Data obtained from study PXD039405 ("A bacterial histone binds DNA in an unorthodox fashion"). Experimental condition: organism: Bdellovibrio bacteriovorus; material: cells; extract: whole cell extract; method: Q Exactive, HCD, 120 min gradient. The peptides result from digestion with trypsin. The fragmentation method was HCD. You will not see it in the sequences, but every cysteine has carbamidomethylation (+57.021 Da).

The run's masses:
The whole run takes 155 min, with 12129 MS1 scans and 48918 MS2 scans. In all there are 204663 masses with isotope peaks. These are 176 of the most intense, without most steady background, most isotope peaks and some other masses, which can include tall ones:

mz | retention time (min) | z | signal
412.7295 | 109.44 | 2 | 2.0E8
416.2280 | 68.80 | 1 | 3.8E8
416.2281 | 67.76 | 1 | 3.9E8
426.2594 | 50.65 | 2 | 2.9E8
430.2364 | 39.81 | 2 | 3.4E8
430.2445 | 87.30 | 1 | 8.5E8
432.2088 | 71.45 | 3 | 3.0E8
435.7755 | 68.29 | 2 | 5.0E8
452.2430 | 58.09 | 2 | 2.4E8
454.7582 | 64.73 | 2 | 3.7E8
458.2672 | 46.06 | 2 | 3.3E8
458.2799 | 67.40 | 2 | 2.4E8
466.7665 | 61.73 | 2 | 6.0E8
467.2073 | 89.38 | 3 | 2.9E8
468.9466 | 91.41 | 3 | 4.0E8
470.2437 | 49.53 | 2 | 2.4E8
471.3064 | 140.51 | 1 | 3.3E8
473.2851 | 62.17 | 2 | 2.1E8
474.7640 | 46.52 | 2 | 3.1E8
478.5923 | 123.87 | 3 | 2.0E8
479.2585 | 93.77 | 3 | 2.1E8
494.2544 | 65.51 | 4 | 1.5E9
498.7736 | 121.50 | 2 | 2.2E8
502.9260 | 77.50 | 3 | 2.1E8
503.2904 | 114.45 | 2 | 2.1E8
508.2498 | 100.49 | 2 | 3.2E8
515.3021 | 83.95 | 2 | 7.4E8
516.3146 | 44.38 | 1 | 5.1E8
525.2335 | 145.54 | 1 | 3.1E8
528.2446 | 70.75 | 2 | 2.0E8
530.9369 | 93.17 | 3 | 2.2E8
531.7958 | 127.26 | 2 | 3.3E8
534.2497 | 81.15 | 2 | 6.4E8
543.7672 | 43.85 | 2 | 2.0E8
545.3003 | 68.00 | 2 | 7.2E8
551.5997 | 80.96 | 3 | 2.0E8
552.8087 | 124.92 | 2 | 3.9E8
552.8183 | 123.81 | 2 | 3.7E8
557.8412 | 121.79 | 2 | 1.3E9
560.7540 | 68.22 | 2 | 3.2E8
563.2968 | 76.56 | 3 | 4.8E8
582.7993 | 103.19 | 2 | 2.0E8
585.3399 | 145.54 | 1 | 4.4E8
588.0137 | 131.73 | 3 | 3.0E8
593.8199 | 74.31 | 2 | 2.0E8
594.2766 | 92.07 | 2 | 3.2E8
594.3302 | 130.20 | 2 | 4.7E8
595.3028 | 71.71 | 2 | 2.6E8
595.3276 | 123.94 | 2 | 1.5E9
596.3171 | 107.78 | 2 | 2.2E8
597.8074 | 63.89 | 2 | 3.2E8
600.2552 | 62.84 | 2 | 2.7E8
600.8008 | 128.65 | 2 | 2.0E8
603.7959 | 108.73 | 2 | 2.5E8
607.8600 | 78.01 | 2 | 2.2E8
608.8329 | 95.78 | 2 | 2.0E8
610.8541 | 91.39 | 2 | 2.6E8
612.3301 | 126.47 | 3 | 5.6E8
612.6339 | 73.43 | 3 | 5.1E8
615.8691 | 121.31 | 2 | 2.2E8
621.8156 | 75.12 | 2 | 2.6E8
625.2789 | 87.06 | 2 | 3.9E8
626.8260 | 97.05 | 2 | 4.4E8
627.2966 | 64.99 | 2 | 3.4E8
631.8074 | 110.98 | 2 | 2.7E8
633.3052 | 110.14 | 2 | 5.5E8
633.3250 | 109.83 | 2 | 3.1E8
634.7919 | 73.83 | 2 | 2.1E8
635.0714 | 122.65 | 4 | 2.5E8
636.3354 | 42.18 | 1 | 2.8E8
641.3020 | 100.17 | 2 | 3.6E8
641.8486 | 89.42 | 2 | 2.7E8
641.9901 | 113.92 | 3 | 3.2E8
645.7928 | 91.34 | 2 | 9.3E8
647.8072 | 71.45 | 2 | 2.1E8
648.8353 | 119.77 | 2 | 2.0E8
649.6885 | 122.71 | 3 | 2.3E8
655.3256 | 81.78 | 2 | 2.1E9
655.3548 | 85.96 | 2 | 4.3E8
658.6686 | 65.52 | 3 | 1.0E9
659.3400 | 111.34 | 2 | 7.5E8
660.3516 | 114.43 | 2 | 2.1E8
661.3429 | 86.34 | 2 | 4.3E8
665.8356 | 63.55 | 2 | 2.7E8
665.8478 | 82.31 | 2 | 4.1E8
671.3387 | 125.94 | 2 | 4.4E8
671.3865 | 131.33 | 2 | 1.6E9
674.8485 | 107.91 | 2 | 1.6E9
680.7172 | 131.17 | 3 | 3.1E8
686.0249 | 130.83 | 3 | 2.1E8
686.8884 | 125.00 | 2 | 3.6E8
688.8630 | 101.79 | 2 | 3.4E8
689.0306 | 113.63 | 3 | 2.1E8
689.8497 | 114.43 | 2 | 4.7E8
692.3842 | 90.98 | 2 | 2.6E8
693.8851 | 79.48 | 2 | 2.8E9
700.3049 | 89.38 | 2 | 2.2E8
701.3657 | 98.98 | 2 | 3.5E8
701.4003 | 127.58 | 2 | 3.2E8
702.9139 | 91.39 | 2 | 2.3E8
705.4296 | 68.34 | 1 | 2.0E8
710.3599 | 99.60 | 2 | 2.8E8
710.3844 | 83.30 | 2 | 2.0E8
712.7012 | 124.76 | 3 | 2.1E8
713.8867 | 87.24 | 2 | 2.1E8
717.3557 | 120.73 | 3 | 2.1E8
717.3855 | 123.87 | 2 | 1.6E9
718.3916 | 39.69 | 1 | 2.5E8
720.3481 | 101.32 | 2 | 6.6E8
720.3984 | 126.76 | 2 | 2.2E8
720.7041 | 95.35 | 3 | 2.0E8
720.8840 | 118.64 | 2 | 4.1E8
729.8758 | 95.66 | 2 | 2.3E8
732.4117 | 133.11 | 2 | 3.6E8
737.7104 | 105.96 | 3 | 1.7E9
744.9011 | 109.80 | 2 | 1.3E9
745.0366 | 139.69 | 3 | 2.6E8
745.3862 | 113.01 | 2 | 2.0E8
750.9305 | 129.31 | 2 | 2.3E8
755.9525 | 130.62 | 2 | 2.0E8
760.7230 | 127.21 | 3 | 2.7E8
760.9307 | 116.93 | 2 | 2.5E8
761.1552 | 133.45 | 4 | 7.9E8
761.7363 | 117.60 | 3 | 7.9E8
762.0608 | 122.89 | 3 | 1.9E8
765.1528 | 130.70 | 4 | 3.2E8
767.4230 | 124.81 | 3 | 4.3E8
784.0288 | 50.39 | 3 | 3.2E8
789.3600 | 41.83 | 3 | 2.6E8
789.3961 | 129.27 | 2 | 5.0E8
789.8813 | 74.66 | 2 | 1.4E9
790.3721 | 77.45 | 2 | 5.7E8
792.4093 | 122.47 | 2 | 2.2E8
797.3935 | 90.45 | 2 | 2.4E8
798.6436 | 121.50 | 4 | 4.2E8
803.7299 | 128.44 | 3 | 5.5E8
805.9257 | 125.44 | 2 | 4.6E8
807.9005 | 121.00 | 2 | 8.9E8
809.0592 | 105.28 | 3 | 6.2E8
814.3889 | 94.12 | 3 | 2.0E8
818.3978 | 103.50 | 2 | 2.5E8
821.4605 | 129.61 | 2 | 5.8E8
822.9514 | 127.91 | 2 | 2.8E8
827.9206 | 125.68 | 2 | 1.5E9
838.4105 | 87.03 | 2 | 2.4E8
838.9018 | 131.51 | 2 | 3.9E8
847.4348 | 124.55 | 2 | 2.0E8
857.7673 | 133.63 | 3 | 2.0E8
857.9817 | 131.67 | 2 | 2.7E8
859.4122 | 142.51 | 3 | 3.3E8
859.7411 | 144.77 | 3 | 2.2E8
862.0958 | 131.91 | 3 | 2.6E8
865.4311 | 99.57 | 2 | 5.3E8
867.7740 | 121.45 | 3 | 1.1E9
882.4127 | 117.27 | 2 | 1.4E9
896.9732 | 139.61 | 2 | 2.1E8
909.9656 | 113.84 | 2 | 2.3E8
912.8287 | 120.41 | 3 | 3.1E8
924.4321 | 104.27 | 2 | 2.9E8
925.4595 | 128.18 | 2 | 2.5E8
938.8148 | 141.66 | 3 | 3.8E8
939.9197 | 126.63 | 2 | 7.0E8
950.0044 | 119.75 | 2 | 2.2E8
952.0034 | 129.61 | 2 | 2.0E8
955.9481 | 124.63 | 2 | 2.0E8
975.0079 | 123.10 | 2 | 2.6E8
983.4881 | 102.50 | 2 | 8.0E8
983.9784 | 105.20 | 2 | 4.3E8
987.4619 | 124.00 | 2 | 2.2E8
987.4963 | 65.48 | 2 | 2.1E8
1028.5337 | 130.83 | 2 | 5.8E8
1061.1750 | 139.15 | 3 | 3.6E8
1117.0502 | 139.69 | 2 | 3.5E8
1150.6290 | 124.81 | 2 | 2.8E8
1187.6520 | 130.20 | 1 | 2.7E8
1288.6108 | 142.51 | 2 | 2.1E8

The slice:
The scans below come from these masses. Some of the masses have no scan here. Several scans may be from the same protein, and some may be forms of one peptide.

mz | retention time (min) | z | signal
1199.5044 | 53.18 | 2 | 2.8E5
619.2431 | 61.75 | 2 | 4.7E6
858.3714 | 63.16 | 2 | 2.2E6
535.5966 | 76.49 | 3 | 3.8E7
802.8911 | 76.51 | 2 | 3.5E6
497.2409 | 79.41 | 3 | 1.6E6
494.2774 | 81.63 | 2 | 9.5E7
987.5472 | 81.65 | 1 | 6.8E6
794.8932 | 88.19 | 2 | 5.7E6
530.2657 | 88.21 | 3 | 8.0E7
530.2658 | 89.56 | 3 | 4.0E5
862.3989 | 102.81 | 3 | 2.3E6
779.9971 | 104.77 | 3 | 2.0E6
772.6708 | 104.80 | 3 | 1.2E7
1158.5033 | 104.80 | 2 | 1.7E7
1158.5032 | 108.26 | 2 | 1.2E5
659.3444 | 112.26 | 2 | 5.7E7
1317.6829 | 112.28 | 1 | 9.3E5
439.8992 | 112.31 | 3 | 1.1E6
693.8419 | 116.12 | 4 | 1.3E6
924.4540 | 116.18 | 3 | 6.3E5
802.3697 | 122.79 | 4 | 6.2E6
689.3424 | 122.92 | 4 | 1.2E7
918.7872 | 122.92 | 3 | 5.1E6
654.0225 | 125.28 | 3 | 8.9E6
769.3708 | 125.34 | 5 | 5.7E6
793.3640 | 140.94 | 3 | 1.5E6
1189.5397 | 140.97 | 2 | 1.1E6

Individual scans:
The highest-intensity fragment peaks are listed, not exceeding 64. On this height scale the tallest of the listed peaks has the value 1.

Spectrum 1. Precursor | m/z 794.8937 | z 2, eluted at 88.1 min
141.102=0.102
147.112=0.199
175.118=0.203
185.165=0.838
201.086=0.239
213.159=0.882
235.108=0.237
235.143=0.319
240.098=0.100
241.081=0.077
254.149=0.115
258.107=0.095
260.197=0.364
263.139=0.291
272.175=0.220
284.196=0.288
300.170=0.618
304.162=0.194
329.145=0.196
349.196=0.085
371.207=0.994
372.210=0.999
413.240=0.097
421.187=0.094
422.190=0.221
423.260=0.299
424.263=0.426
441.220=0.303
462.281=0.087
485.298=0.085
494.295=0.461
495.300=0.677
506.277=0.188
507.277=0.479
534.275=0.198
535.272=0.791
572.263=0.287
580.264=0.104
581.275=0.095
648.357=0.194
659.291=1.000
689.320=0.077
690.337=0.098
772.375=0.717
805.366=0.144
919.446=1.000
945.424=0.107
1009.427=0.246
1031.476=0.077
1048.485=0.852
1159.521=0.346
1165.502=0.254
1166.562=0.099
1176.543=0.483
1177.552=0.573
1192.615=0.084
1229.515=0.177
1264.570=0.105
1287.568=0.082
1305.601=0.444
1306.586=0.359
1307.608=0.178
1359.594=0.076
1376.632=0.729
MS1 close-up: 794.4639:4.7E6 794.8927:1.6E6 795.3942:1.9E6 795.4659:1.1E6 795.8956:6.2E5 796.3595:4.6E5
Best match: VLAEQEFLSMHER
ID confidence: confident, 99%
Alternative assignments: nothing close
Protein: DnaK deletion suppressor protein (dksA, Q6MHM2)
Peak identities:
175.12,y1 +R
304.16,y2 +E
441.22,y3 +H
572.26,y4 +M
659.29,y5 +S
772.38,y6 +L
919.45,y7 +F
1048.49,y8 +E
1176.54,y9 +Q
1305.60,y10 +E
1376.63,y11 +A
213.16,b2 +VL
284.20,b3 +A
413.24,b4 +E
1159.52,y9-NH3
580.26,y9-NH3++
1287.57,y10-H2O
1359.59,y11-NH3
185.17,a2
201.09,int AE
240.10,int EQ-H2O
258.11,int EQ
329.15,int AEQ
1177.55,y9 13C

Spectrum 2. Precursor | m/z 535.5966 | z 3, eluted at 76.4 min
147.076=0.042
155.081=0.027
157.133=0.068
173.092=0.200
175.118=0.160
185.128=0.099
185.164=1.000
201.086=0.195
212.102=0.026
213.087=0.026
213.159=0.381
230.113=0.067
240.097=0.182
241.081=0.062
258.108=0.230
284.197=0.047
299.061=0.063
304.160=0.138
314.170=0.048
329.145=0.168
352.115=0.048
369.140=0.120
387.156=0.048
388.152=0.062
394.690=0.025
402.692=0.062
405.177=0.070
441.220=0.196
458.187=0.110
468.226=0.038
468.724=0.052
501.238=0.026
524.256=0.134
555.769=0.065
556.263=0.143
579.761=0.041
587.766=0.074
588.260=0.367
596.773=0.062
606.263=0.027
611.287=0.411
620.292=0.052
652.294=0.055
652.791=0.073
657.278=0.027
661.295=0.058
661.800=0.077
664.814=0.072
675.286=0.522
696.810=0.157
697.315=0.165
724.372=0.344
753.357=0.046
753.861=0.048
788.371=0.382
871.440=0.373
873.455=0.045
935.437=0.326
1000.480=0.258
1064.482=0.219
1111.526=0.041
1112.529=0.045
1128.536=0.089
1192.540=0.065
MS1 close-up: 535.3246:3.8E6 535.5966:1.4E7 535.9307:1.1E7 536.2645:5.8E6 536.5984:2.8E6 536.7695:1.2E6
Compared with scan 1, the neutral mass is about 16.00 Da heavier. The peaks in common include that scan's b2, b3, y1, y2 and y3. Shifted by that mass: scan 1's y4 to 588.26, y5 to 675.29, y6 to 788.37, y7 to 935.44, y8 to 1064.48.
Best match: VLAEQEFLSM(ox)HER
ID confidence: confident, 99%
Alternative assignments: nothing close
Protein: DnaK deletion suppressor protein (dksA, Q6MHM2)
Peak identities:
175.12,y1 +R
304.16,y2 +E
441.22,y3 +H
588.26,y4 +M(ox)
675.29,y5 +S
788.37,y6 +L
394.69,y6++
935.44,y7 +F
468.23,y7++
1064.48,y8 +E
1192.54,y9 +Q
596.77,y9++
661.30,y10++ +E
696.81,y11++ +A
753.36,y12++ +L
213.16,b2 +VL
284.20,b3 +A
524.26,y4-CH4SO
611.29,y5-CH4SO
657.28,y5-H2O
329.15,y5-H2O++
724.37,y6-CH4SO
871.44,y7-CH4SO
1000.48,y8-CH4SO
1128.54,y9-CH4SO
587.77,y9-H2O++
652.29,y10-H2O++
664.81,y11-CH4SO++
185.16,a2
157.13,int LA-CO
173.09,int AE-CO
185.13,int LA
201.09,int AE
230.11,int EQ-CO
240.10,int EQ-H2O
258.11,int EQ
314.17,int LAE
405.18,int QEF
458.19,int AEQE
652.79,y10-H2O++ 13C
661.80,y10++ 13C
697.32,y11++ 13C
753.86,y12++ 13C

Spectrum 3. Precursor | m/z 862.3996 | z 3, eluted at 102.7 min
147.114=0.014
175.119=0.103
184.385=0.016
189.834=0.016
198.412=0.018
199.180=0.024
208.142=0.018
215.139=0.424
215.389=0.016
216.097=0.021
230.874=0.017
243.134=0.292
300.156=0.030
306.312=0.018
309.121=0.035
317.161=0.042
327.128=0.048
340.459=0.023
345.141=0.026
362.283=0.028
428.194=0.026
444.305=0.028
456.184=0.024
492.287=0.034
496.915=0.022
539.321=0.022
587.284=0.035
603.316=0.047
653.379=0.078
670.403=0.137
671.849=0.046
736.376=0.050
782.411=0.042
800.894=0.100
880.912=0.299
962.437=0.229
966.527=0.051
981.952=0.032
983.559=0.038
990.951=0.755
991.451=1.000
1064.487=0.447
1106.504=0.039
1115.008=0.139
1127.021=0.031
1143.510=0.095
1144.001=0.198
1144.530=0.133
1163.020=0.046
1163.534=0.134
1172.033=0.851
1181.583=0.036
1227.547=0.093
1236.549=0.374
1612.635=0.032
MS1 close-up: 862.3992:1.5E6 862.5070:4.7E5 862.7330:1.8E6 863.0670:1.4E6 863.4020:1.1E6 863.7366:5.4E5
Best match: IEGGTFGYCEETEEAIEPERLR
ID confidence: confident, 99%
Alternative assignments: nothing close
Protein: DnaK deletion suppressor protein (dksA, Q6MHM2)
Peak identities:
175.12,y1 +R
444.31,y3 +RL
670.40,y5 +PE
983.56,y8 +AIE
492.29,y8++
671.85,y11++ +TEE
736.38,y12++ +E
800.89,y13++ +E
880.91,y14++ +C
962.44,y15++ +Y
990.95,y16++ +G
1064.49,y17++ +F
1115.01,y18++ +T
1143.51,y19++ +G
1172.03,y20++ +G
1236.55,y21++ +E
243.13,b2 +IE
300.16,b3 +G
653.38,y5-NH3
782.41,y6-NH3
966.53,y8-NH3
981.95,y16-H2O++
1106.50,y18-NH3++
1163.02,y20-H2O++
1163.53,y20-NH3++
1227.55,y21-H2O++
587.28,b6-H2O
215.14,a2
216.10,int GGT
345.14,int EGGT
991.45,y16++ 13C

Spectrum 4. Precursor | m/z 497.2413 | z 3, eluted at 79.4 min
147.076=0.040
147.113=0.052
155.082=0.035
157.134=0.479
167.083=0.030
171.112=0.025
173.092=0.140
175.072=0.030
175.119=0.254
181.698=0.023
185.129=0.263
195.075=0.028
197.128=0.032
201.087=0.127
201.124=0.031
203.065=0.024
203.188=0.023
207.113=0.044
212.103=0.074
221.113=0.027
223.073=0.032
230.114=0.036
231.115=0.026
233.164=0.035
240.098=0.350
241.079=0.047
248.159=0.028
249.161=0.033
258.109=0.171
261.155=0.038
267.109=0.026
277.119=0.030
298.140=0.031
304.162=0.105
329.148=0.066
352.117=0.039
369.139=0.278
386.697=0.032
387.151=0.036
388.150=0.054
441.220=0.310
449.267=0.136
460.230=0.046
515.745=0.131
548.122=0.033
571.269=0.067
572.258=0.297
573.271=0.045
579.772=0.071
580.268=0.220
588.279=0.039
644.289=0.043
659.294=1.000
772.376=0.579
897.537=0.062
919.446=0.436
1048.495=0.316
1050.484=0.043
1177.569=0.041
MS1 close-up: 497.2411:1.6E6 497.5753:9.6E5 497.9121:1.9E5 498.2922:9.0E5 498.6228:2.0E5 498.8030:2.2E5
Relative to scan 1, this peptide measures about 99.07 Da lighter. Recurring here: that scan's y1, y2, y3, y4, y5, y6, y7 and y8. Moved by the same mass: that scan's b3 to 185.13 (b2 here).
Best match: LAEQEFLSMHER
ID confidence: confident, 99%
Alternative assignments: nothing close
Protein: DnaK deletion suppressor protein (dksA, Q6MHM2)
Peak identities:
175.12,y1 +R
304.16,y2 +E
441.22,y3 +H
221.11,y3++
572.26,y4 +M
659.29,y5 +S
772.38,y6 +L
386.70,y6++
919.45,y7 +F
460.23,y7++
1048.50,y8 +E
185.13,b2 +LA
571.27,b5 +EQE
515.75,y8-H2O++
579.77,y9-H2O++
580.27,y9-NH3++
644.29,y10-H2O++
157.13,a2
173.09,int AE-CO
201.09,int AE
201.12,int LS
230.11,int EQ-CO
240.10,int EQ-H2O
258.11,int EQ
267.11,int HE
277.12,int EF
329.15,int AEQ
369.14,int EQE-H2O
387.15,int EQE

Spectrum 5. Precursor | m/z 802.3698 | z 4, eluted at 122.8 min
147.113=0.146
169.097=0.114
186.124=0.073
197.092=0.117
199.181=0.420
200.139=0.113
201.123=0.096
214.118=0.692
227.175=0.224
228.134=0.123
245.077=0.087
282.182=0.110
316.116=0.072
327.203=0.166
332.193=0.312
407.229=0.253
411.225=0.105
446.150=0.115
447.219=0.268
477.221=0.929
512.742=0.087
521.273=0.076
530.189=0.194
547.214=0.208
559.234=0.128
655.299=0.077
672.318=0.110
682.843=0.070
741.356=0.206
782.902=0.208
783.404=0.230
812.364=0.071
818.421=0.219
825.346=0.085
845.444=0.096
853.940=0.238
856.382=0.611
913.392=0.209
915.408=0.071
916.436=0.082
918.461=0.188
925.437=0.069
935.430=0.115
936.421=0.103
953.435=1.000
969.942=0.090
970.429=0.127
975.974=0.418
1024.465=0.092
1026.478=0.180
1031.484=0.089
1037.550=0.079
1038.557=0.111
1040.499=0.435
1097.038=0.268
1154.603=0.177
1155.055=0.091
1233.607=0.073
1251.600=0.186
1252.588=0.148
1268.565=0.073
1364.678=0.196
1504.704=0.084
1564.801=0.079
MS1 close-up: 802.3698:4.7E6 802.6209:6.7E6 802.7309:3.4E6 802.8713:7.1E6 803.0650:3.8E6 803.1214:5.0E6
Best match: ILNDSEIIDFADHHAGTMAMAPN(deam)GYNPYK
ID confidence: fairly confident, 90%
Alternative assignments: nothing close
Protein: Putative sporulation protein R (Bd0231, Q6MR68)
Peak identities:
147.11,y1 +K
407.23,y3 +PY
521.27,y4 +N
741.36,y6 +GY
856.38,y7 +N(deam)
953.44,y8 +P
477.22,y8++
1024.47,y9 +A
512.74,y9++
227.18,b2 +IL
672.32,b6
925.44,b17++
1026.48,b19++ +MA
655.30,b6-NH3
916.44,b17-H2O++
199.18,a2
446.15,int NDSE
547.21,int PN(deam)GYN

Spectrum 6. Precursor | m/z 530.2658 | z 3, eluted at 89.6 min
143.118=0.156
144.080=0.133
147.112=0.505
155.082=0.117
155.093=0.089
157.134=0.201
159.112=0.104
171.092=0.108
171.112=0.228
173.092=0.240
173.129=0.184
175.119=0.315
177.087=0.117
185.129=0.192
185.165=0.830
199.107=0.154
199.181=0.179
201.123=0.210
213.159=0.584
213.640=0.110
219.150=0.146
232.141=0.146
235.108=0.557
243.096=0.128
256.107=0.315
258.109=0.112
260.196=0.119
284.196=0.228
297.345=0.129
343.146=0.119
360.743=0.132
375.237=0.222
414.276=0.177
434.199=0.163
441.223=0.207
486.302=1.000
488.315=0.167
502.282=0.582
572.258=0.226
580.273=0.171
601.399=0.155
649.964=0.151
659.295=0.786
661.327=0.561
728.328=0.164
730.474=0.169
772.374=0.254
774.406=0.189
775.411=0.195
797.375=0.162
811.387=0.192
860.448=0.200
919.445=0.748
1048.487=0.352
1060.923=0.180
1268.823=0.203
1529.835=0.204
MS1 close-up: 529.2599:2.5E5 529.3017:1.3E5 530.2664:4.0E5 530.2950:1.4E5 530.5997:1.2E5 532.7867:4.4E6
The same neutral mass as scan 1, at another charge. Shared peaks include scan 1's b3, y1, y3, y4, y5, y6, y7 and y8.
Best match: VLAEQEFLSMHER
ID confidence: confident, 99%
Alternative assignments: nothing close
Protein: DnaK deletion suppressor protein (dksA, Q6MHM2)
Peak identities:
175.12,y1 +R
441.22,y3 +HE
572.26,y4 +M
659.30,y5 +S
772.37,y6 +L
919.45,y7 +F
1048.49,y8 +E
213.16,b2 +VL
284.20,b3 +A
580.27,y9-NH3++
185.17,a2

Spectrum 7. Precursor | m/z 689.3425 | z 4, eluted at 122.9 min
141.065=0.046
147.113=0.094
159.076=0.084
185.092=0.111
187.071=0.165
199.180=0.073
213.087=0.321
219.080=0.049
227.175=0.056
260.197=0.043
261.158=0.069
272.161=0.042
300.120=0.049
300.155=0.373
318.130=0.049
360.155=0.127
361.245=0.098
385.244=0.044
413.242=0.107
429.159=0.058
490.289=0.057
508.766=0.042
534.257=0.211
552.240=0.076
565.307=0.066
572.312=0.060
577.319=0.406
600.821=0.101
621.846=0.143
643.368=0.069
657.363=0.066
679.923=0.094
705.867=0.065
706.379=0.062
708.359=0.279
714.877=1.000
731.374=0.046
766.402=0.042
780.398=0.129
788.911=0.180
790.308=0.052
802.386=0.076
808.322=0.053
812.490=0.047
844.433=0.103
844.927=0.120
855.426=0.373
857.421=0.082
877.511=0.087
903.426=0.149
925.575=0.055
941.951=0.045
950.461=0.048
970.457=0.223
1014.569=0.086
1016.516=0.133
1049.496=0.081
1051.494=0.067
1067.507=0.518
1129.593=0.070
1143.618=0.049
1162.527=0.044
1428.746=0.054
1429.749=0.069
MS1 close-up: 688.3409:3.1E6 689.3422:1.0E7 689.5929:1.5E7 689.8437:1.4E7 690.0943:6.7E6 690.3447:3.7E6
Best match: GELLLTHLHEGIDMQPDFMSETLK
ID confidence: confident, 99%
Alternative assignments: nothing close
Protein: Putative sporulation protein R (Bd0231, Q6MR68)
Peak identities:
147.11,y1 +K
260.20,y2 +L
361.25,y3 +T
490.29,y4 +E
577.32,y5 +S
708.36,y6 +M
855.43,y7 +F
970.46,y8 +D
1067.51,y9 +P
534.26,y9++
187.07,b2 +GE
300.16,b3 +L
413.24,b4 +L
877.51,b8
1014.57,b9 +H
1143.62,b10 +E
572.31,b10++
600.82,b11++ +G
657.36,b12++ +I
1428.75,b13 +D
714.88,b13++
780.40,b14++ +M
844.43,b15++ +Q
950.46,b17++ +PD
1049.50,y9-H2O
705.87,b13-H2O++
941.95,b17-NH3++
159.08,a2
272.16,a3
385.24,a4
185.09,int PD-CO
199.18,int LL-CO
213.09,int PD
219.08,int MS
227.18,int LL
300.12,int SET-H2O
318.13,int SET
360.16,int PDF
1429.75,b13 13C

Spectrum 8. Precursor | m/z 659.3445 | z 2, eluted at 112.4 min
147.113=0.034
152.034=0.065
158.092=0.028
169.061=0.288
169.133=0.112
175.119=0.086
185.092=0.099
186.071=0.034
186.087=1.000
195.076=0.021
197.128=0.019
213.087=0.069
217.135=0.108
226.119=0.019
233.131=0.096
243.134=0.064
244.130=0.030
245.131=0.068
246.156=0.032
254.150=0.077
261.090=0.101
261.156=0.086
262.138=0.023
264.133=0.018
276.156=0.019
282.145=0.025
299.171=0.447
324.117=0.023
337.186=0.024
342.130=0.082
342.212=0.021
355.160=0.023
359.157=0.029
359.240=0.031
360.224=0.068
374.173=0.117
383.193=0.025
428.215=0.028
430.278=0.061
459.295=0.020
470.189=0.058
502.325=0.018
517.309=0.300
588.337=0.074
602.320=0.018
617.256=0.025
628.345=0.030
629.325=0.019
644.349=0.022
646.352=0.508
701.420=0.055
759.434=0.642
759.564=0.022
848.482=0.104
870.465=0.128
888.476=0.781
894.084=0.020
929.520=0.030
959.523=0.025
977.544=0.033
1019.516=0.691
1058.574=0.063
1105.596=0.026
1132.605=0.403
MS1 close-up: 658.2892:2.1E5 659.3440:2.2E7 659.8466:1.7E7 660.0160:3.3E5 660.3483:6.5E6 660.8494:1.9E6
Best match: GQLMEIESALAR
ID confidence: confident, 99%
Alternative assignments: nothing close
Protein: DnaK deletion suppressor protein (dksA, Q6MHM2)
Peak identities:
175.12,y1 +R
246.16,y2 +A
359.24,y3 +L
430.28,y4 +A
517.31,y5 +S
646.35,y6 +E
759.43,y7 +I
888.48,y8 +E
1019.52,y9 +M
1132.61,y10 +L
186.09,b2 +GQ
299.17,b3 +L
342.21,y3-NH3
628.35,y6-H2O
629.33,y6-NH3
870.47,y8-H2O
169.06,b2-NH3
282.15,b3-NH3
158.09,a2
217.14,int LM-CO
243.13,int EI
245.13,int LM
261.09,int ME
374.17,int LME

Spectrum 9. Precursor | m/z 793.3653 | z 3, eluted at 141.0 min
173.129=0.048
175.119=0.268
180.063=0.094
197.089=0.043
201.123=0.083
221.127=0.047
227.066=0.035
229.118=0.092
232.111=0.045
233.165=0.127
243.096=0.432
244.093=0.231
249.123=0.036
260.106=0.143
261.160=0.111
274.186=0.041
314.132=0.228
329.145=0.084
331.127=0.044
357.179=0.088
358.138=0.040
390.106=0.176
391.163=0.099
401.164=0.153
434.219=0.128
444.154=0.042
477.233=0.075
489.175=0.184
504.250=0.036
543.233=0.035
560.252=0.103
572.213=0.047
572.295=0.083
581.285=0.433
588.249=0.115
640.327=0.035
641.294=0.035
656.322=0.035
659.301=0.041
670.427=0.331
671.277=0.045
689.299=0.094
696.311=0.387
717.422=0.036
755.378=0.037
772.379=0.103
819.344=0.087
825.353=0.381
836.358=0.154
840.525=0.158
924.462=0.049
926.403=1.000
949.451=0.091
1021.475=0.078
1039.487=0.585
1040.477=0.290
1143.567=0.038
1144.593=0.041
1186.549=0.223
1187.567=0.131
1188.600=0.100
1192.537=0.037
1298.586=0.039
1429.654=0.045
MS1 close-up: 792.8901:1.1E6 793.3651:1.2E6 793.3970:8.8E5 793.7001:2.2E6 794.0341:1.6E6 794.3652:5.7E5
Best match: VCNDVTFIDQFLTEDFCVR
ID confidence: confident, 99%
Alternative assignments: nothing close
Protein: Putative sporulation protein R (Bd0231, Q6MR68)
Peak identities:
175.12,y1 +R
274.19,y2 +V
434.22,y3 +C
581.29,y4 +F
696.31,y5 +D
825.35,y6 +E
926.40,y7 +T
1039.49,y8 +L
1186.55,y9 +F
1429.65,y11 +DQ
260.11,b2 +VC
489.18,b4 +ND
588.25,b5 +V
689.30,b6 +T
836.36,b7 +F
949.45,b8 +I
1192.54,b10 +DQ
1021.48,y8-H2O
671.28,b6-H2O
819.34,b7-NH3
232.11,a2
560.25,a5
173.13,int VT-CO
201.12,int VT
221.13,int TF-CO
229.12,int ID
233.17,int FI-CO
244.09,int DQ
249.12,int TF
261.16,int FI
329.15,int NDV
357.18,int IDQ
390.11,int CND
391.16,int DQF
477.23,int TFID

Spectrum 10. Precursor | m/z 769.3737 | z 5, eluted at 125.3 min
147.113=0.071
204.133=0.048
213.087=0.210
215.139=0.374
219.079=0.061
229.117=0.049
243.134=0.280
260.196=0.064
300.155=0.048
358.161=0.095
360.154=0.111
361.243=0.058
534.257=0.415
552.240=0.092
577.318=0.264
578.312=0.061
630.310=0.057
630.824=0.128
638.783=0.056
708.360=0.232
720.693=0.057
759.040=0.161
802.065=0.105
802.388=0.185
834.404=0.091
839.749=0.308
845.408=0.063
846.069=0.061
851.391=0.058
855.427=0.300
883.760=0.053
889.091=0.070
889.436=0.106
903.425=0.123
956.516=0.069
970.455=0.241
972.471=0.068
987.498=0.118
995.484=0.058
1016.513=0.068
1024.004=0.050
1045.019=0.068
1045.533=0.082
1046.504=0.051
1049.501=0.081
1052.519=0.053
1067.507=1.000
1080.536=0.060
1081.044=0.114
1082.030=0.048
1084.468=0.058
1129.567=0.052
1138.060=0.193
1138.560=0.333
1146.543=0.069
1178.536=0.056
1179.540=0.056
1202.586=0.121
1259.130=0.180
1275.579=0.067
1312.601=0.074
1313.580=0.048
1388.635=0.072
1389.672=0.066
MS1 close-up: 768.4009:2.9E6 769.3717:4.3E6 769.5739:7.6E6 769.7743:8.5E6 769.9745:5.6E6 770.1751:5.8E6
Against scan 7, the neutral mass is about 1088.49 Da heavier. Recurring here: that scan's y2, y3, y5, y6, y7, y8, y9 and y9++. Shifted by that mass, divided by the ion's charge: scan 7's b3 to 1388.64 (b12 here), b13++ to 1259.13 (b22++ here).
Best match: IEDANFENRGELLLTHLHEGIDMQPDFMSETLK
ID confidence: fairly confident, 90%
Alternative assignments: nothing close
Protein: Putative sporulation protein R (Bd0231, Q6MR68)
Peak identities:
147.11,y1 +K
260.20,y2 +L
361.24,y3 +T
577.32,y5 +SE
708.36,y6 +M
855.43,y7 +F
970.46,y8 +D
1067.51,y9 +P
534.26,y9++
243.13,b2 +IE
358.16,b3 +D
1388.64,b12
1259.13,b22++
839.75,b22+++
1049.50,y9-H2O
1178.54,y10-NH3
215.14,a2
213.09,int PD
219.08,int MS
229.12,int ID
300.16,int GEL
360.15,int PDF
1179.54,y10-NH3 13C

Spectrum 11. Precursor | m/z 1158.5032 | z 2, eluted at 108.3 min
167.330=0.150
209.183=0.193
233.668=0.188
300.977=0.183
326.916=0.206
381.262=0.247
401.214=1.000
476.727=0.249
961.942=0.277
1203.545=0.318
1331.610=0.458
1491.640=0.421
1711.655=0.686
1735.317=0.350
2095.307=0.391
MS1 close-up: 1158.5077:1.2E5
Best match: IEGGTFGYCEETEEAIEPER
ID confidence: tentative, 60%
Alternative assignments: nothing close
Protein: DnaK deletion suppressor protein (dksA, Q6MHM2), if the peptide is right
Peak identities:
401.21,y3 +PER
1331.61,y11
1491.64,y12 +C

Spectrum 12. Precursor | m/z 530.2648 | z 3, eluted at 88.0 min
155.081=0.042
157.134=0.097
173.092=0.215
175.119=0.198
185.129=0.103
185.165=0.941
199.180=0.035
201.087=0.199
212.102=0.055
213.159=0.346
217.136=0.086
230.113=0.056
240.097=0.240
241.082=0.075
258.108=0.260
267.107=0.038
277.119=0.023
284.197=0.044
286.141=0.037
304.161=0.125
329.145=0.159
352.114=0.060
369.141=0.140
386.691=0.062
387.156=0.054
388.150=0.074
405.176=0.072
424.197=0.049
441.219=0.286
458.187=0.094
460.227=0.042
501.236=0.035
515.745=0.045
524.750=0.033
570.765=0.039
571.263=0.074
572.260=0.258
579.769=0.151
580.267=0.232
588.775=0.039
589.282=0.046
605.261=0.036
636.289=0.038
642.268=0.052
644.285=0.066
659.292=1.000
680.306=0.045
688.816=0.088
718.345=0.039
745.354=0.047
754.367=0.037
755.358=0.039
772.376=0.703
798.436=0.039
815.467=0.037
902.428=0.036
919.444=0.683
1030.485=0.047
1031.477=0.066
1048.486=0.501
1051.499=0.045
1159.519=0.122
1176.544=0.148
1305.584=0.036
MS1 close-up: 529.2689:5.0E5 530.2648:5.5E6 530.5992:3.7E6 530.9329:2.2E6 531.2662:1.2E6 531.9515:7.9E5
Same neutral mass as scan 1, in a different charge state and at about the same time. The peaks in common include that scan's y3, y4, y5, y6, y7, y8, y9 and y10.
Best match: VLAEQEFLSMHER
ID confidence: confident, 99%
Alternative assignments: nothing close
Protein: DnaK deletion suppressor protein (dksA, Q6MHM2)
Peak identities:
175.12,y1 +R
304.16,y2 +E
441.22,y3 +H
572.26,y4 +M
659.29,y5 +S
772.38,y6 +L
386.69,y6++
919.44,y7 +F
460.23,y7++
1048.49,y8 +E
524.75,y8++
1176.54,y9 +Q
588.78,y9++
1305.58,y10 +E
688.82,y11++ +A
745.35,y12++ +L
213.16,b2 +VL
284.20,b3 +A
424.20,y3-NH3
642.27,y5-NH3
754.37,y6-H2O
1030.49,y8-H2O
515.75,y8-H2O++
1159.52,y9-NH3
579.77,y9-H2O++
580.27,y9-NH3++
680.31,y11-NH3++
185.17,a2
157.13,int LA-CO
173.09,int AE-CO
185.13,int LA
201.09,int AE
230.11,int EQ-CO
240.10,int EQ-H2O
258.11,int EQ
267.11,int HE
277.12,int EF
329.15,int AEQ
405.18,int QEF
458.19,int AEQE
589.28,y9++ 13C

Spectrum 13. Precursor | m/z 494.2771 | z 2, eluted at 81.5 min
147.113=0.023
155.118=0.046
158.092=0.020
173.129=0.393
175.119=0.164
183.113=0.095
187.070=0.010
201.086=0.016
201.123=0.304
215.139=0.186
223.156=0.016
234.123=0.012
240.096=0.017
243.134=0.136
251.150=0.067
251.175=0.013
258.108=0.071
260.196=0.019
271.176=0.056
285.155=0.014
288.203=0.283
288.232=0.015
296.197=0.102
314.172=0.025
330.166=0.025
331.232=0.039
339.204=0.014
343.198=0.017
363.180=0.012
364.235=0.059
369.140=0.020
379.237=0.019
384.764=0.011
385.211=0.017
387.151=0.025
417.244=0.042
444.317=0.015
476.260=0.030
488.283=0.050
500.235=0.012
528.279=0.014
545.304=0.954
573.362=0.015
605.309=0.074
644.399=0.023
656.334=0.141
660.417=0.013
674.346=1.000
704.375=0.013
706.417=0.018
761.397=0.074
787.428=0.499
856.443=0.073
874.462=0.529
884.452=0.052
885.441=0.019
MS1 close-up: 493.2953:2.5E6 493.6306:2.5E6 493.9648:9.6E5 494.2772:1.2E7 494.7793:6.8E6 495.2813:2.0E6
Best match: LSIEGAEIR
ID confidence: confident, 99%
Alternative assignments: nothing close
Protein: DnaK deletion suppressor protein (dksA, Q6MHM2)
Peak identities:
175.12,y1 +R
288.20,y2 +I
417.24,y3 +E
488.28,y4 +A
545.30,y5 +G
674.35,y6 +E
787.43,y7 +I
874.46,y8 +S
201.12,b2 +LS
158.09,y1-NH3
271.18,y2-NH3
528.28,y5-NH3
656.33,y6-H2O
385.21,y7-H2O++
183.11,b2-H2O
296.20,b3-H2O
173.13,a2
187.07,int EG
201.09,int AE
215.14,int IE-CO
240.10,int EGA-H2O
243.13,int IE
258.11,int EGA
314.17,int AEI
330.17,int SIE
387.15,int EGAE

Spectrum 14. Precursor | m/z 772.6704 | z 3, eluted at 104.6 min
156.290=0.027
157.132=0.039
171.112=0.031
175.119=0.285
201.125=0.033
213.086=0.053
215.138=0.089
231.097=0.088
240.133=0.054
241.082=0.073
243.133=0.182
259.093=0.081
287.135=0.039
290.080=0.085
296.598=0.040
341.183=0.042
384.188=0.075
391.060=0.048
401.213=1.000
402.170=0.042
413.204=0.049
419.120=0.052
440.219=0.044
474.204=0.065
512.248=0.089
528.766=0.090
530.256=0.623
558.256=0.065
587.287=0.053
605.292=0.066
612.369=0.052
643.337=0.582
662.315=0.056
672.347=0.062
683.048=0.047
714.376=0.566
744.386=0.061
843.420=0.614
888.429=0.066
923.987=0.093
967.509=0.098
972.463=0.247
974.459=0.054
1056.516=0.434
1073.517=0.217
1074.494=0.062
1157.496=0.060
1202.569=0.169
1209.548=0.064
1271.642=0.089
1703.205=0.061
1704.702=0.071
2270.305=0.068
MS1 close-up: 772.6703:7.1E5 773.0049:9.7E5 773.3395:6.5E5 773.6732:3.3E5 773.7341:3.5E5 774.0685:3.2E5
Compared with scan 3, the neutral mass is about 269.19 Da lighter. The peaks in common include scan 3's b2 and y1. Shifted by that mass: scan 3's y5 to 401.21 (y3 here), y8 to 714.38 (y6 here).
Best match: IEGGTFGYCEETEEAIEPER
ID confidence: confident, 99%
Alternative assignments: nothing close
Protein: DnaK deletion suppressor protein (dksA, Q6MHM2)
Peak identities:
175.12,y1 +R
401.21,y3 +PE
530.26,y4 +E
643.34,y5 +I
714.38,y6 +A
843.42,y7 +E
972.46,y8 +E
1073.52,y9 +T
243.13,b2 +IE
605.29,b6
662.32,b7 +G
287.14,y2-NH3
384.19,y3-NH3
512.25,y4-H2O
413.20,y7-H2O++
587.29,b6-H2O
215.14,a2
213.09,int ET-H2O
231.10,int ET
241.08,int EE-H2O
259.09,int EE
290.08,int CE
419.12,int CEE

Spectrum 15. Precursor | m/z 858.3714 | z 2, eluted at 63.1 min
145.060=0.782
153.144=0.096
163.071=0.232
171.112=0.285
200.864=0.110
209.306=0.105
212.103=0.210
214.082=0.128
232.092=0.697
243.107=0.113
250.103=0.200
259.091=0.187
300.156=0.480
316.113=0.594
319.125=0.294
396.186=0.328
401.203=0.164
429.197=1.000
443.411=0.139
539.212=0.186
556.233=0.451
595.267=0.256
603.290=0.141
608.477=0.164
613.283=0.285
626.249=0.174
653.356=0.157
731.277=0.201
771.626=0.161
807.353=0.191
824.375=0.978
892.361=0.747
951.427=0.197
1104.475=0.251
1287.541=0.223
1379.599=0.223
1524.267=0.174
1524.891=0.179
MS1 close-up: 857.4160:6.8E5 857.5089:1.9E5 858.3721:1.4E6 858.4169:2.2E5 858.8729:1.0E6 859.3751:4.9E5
Best match: LGEEPSPNPSNQESSGS
ID confidence: confident, 99%
Alternative assignments: nothing close
Protein: Putative sporulation protein R (Bd0231, Q6MR68)
Peak identities:
163.07,y2 +GS
250.10,y3 +S
892.36,y9
1287.54,y13
171.11,b2 +LG
300.16,b3 +E
429.20,b4 +E
613.28,b6 +PS
824.38,b8 +PN
1379.60,b13
145.06,y2-H2O
232.09,y3-H2O
319.13,y4-H2O
595.27,b6-H2O
807.35,b8-NH3
401.20,a4
212.10,int PN
243.11,int NQ
259.09,int EE
316.11,int GEE
396.19,int PSPN
556.23,int PSNQE

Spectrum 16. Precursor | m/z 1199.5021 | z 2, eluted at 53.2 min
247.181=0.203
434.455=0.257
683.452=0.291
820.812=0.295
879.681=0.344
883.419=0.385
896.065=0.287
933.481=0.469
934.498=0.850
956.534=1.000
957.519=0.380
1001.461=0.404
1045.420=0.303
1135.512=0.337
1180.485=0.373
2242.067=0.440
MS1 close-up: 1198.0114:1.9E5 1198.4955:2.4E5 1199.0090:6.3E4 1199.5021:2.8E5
Best match: no peptide assigned

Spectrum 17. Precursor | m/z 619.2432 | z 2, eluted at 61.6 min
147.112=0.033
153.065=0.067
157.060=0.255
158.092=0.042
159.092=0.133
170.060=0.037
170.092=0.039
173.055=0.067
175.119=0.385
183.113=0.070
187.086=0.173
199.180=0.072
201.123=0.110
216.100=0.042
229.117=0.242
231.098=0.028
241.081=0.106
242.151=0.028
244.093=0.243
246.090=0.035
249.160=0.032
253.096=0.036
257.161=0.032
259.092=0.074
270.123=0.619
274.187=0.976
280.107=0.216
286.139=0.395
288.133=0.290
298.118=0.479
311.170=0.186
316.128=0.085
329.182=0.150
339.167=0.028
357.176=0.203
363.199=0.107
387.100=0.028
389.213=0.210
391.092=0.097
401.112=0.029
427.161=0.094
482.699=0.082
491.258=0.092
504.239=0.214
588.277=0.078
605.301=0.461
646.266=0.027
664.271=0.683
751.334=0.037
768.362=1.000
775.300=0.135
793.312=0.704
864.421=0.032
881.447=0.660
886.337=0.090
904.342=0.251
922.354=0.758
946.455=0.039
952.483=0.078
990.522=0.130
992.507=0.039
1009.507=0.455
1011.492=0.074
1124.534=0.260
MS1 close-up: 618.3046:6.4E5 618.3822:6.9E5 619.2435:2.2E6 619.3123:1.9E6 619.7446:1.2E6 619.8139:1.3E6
Best match: EWEECDDVR
ID confidence: confident, 99%
Alternative assignments: nothing close
Protein: Putative sporulation protein R (Bd0231, Q6MR68)
Peak identities:
175.12,y1 +R
274.19,y2 +V
389.21,y3 +D
504.24,y4 +D
664.27,y5 +C
793.31,y6 +E
922.35,y7 +E
316.13,b2 +EW
158.09,y1-NH3
257.16,y2-NH3
646.27,y5-H2O
775.30,y6-H2O
904.34,y7-H2O
298.12,b2-H2O
427.16,b3-H2O
288.13,a2
231.10,int EE-CO
241.08,int EE-H2O
259.09,int EE
391.09,int CDD
159.09,Imm-W

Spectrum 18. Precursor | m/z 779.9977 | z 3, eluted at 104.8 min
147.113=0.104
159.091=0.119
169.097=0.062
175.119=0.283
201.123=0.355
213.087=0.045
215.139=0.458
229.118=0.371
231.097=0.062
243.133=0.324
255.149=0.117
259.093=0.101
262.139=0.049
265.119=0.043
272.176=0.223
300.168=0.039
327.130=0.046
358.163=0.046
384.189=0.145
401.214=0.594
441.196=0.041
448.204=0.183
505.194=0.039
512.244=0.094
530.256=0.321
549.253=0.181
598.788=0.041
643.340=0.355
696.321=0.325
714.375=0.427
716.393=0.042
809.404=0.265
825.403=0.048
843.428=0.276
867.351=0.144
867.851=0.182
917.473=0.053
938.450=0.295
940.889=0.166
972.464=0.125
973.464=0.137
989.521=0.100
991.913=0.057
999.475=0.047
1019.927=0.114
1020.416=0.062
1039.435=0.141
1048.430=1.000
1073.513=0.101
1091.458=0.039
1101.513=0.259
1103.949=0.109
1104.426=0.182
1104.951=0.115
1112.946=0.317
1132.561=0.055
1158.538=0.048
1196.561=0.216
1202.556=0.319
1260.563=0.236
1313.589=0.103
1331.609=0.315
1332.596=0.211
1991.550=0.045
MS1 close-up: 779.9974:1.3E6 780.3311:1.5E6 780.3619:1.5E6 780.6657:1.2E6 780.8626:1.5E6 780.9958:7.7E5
Against scan 14, this peptide measures about 21.98 Da heavier. Recurring here: scan 14's y1, y3, y4, y5, y6, y7, y8 and y9.
Best match: IEGGTFGYCEETEEAIEPER, carrying a sodium ion in place of a proton (+21.982 Da) at an undetermined site
ID confidence: fairly confident, 90%
Alternative assignments: nothing close
Protein: DnaK deletion suppressor protein (dksA, Q6MHM2)
Peak identities:
175.12,y1 +R
401.21,y3 +PE
530.26,y4 +E
643.34,y5 +I
714.38,y6 +A
843.43,y7 +E
972.46,y8 +E
1073.51,y9 +T
1202.56,y10 +E
867.35,y14++
940.89,y15++ +F
1019.93,y17++ +GT
1048.43,y18++ +G
1112.95,y19++ +E
243.13,b2 +IE
384.19,y3-NH3
512.24,y4-H2O
825.40,y7-H2O
1039.44,y18-H2O++
1103.95,y19-H2O++
1104.43,y19-NH3++
215.14,a2
213.09,int ET-H2O
231.10,int ET
259.09,int EE
867.85,y14++ 13C
973.46,y8 13C

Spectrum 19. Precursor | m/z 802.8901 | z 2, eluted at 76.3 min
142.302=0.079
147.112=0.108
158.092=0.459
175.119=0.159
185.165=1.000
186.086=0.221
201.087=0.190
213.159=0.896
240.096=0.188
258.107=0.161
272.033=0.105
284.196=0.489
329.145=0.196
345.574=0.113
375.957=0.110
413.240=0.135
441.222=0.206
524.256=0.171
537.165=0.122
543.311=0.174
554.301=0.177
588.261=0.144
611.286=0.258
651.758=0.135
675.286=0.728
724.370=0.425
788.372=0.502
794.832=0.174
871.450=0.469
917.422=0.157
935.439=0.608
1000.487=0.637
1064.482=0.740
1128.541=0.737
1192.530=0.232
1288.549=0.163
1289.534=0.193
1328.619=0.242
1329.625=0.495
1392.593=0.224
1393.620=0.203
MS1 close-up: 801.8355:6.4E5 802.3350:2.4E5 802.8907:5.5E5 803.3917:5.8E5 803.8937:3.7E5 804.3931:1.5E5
Same neutral mass as scan 2, at another charge and at about the same time. Recurring here: that scan's b3, y1, y3, y5, y6, y7, y8 and y9.
Best match: VLAEQEFLSM(ox)HER
ID confidence: confident, 99%
Alternative assignments: nothing close
Protein: DnaK deletion suppressor protein (dksA, Q6MHM2)
Peak identities:
175.12,y1 +R
441.22,y3 +HE
675.29,y5 +SM(ox)
788.37,y6 +L
935.44,y7 +F
1064.48,y8 +E
1192.53,y9 +Q
213.16,b2 +VL
284.20,b3 +A
413.24,b4 +E
158.09,y1-NH3
524.26,y4-CH4SO
611.29,y5-CH4SO
724.37,y6-CH4SO
917.42,y7-H2O
1000.49,y8-CH4SO
1128.54,y9-CH4SO
1328.62,y11-CH4SO
185.17,a2
201.09,int AE
240.10,int EQ-H2O
258.11,int EQ
329.15,int AEQ

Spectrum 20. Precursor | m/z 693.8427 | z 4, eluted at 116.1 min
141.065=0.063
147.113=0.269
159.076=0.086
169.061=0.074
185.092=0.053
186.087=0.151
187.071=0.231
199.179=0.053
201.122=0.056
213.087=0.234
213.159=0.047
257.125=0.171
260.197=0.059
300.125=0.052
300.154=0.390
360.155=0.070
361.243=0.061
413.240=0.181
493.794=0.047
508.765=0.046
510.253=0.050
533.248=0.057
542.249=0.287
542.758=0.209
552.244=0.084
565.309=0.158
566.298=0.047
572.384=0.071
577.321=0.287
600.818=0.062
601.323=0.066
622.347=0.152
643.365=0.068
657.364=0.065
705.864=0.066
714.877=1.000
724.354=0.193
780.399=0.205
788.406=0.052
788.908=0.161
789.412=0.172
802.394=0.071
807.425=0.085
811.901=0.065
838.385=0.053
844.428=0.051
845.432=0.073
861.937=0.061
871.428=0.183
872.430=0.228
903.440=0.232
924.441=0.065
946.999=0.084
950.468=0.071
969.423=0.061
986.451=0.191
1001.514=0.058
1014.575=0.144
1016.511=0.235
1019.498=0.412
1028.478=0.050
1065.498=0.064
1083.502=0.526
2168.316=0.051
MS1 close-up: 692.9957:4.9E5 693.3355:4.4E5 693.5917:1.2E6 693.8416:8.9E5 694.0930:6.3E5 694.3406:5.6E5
Best match: GELLLTHLHEGIDMQPDFM(ox)SETLK picked at isotope +2
ID confidence: confident, 99%
Alternative assignments: nothing close
Protein: Putative sporulation protein R (Bd0231, Q6MR68)
Peak identities:
147.11,y1 +K
260.20,y2 +L
361.24,y3 +T
577.32,y5 +SE
724.35,y6 +M(ox)
871.43,y7 +F
986.45,y8 +D
1083.50,y9 +P
542.25,y9++
187.07,b2 +GE
300.15,b3 +L
413.24,b4 +L
1014.58,b9
600.82,b11++ +EG
657.36,b12++ +I
714.88,b13++ +D
780.40,b14++ +M
844.43,b15++ +Q
950.47,b17++ +PD
807.43,y7-CH4SO
969.42,y8-NH3
1019.50,y9-CH4SO
1065.50,y9-H2O
510.25,y9-CH4SO++
533.25,y9-H2O++
169.06,b2-H2O
705.86,b13-H2O++
159.08,a2
185.09,int PD-CO
213.09,int PD
360.16,int PDF
601.32,b11++ 13C
872.43,y7 13C

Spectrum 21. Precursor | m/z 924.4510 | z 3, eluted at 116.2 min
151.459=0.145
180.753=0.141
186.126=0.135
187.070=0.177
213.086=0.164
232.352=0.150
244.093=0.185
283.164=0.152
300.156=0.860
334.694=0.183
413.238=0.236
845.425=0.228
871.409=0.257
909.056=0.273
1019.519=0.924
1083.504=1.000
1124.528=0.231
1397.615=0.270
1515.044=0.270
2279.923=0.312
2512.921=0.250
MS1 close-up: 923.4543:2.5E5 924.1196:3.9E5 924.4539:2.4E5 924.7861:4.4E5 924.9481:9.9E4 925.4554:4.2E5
Best match: GELLLTHLHEGIDMQPDFM(ox)SETLK picked at isotope +1
ID confidence: tentative, 55%
Alternative assignments: nothing close
Protein: Putative sporulation protein R (Bd0231, Q6MR68), if the peptide is right
Peak identities:
871.41,y7
1083.50,y9 +PD
187.07,b2 +GE
300.16,b3 +L
413.24,b4 +L

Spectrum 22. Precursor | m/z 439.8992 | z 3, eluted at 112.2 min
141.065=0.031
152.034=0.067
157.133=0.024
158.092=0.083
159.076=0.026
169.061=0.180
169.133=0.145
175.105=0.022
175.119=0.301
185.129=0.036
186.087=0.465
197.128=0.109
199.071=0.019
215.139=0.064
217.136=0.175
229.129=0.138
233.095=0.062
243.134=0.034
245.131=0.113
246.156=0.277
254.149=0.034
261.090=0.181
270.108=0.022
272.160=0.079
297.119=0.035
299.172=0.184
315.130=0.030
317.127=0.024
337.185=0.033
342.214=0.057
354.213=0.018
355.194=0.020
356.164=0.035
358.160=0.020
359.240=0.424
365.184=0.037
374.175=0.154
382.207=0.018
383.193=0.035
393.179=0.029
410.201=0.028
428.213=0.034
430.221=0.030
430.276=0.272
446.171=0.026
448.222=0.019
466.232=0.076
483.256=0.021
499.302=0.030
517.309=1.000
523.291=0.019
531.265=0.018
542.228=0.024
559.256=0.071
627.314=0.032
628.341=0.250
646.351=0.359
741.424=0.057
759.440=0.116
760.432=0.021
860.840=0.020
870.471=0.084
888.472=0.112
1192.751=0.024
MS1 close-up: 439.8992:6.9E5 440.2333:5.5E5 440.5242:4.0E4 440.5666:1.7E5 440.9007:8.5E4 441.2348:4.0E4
Same neutral mass as scan 8, in a different charge state and at about the same time. Recurring here: that scan's y1, y2, y3, y4, y5, y6, y7 and y8.
Best match: GQLMEIESALAR
ID confidence: confident, 99%
Alternative assignments: nothing close
Protein: DnaK deletion suppressor protein (dksA, Q6MHM2)
Peak identities:
175.12,y1 +R
246.16,y2 +A
359.24,y3 +L
430.28,y4 +A
517.31,y5 +S
646.35,y6 +E
759.44,y7 +I
888.47,y8 +E
186.09,b2 +GQ
299.17,b3 +L
559.26,b5 +ME
229.13,y2-NH3
342.21,y3-NH3
499.30,y5-H2O
628.34,y6-H2O
741.42,y7-H2O
870.47,y8-H2O
169.06,b2-NH3
542.23,b5-NH3
158.09,a2
141.07,int SA-H2O
157.13,int AL-CO
159.08,int SA
185.13,int AL
215.14,int EI-CO
217.14,int LM-CO
233.10,int ME-CO
243.13,int EI
245.13,int LM
254.15,int SAL-H2O
261.09,int ME
272.16,int SAL
356.16,int LME-H2O
374.18,int LME

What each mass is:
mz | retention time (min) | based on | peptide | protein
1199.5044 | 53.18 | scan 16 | unknown | -
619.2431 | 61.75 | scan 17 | EWEECDDVR | Putative sporulation protein R (Q6MR68)
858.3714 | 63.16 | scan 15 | LGEEPSPNPSNQESSGS | Putative sporulation protein R (Q6MR68)
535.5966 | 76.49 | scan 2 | VLAEQEFLSM(ox)HER | dksA
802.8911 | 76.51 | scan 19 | VLAEQEFLSM(ox)HER | dksA
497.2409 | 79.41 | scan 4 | LAEQEFLSMHER | dksA
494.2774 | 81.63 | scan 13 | LSIEGAEIR | dksA
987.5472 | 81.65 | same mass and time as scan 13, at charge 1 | LSIEGAEIR | dksA
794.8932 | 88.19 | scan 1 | VLAEQEFLSMHER | dksA
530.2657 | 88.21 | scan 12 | VLAEQEFLSMHER | dksA
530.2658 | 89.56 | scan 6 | VLAEQEFLSMHER | dksA
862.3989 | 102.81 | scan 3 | IEGGTFGYCEETEEAIEPERLR | dksA
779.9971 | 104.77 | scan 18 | IEGGTFGYCEETEEAIEPER, carrying a sodium ion in place of a proton (+21.982 Da) at an undetermined site | dksA
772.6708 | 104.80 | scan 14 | IEGGTFGYCEETEEAIEPER | dksA
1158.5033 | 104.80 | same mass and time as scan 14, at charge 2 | IEGGTFGYCEETEEAIEPER | dksA
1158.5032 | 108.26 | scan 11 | IEGGTFGYCEETEEAIEPER (uncertain) | dksA, if the peptide is right
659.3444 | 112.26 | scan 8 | GQLMEIESALAR | dksA
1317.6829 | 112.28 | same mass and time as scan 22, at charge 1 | GQLMEIESALAR | dksA
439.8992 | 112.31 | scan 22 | GQLMEIESALAR | dksA
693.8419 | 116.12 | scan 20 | GELLLTHLHEGIDMQPDFM(ox)SETLK picked at isotope +2 | Putative sporulation protein R (Q6MR68)
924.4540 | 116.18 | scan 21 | GELLLTHLHEGIDMQPDFM(ox)SETLK picked at isotope +1 (uncertain) | Putative sporulation protein R (Q6MR68), if the peptide is right
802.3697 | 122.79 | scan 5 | ILNDSEIIDFADHHAGTMAMAPN(deam)GYNPYK | Putative sporulation protein R (Q6MR68)
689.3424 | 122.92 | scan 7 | GELLLTHLHEGIDMQPDFMSETLK | Putative sporulation protein R (Q6MR68)
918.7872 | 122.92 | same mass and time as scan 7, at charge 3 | GELLLTHLHEGIDMQPDFMSETLK | Putative sporulation protein R (Q6MR68)
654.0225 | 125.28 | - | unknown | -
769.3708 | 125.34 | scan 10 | IEDANFENRGELLLTHLHEGIDMQPDFMSETLK | Putative sporulation protein R (Q6MR68)
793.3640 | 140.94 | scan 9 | VCNDVTFIDQFLTEDFCVR | Putative sporulation protein R (Q6MR68)
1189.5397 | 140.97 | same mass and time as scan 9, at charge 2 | VCNDVTFIDQFLTEDFCVR | Putative sporulation protein R (Q6MR68)

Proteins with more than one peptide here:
- Scans 1, 2, 3, 4, 6, 8, 12, 13, 14, 18, 19 and 22: 6 peptides of DnaK deletion suppressor protein (dksA, Q6MHM2). These scans cover residues 62-74, 77-110 and 117-125 of its 135 residues. Scan 11 may belong here too.
- Scans 5, 7, 9, 10, 15, 17 and 20: 6 peptides of Putative sporulation protein R (Bd0231, Q6MR68). These scans cover residues 286-314, 335-343, 365-383, 426-458 and 493-509 of its 509 residues. Scan 21 may belong here too.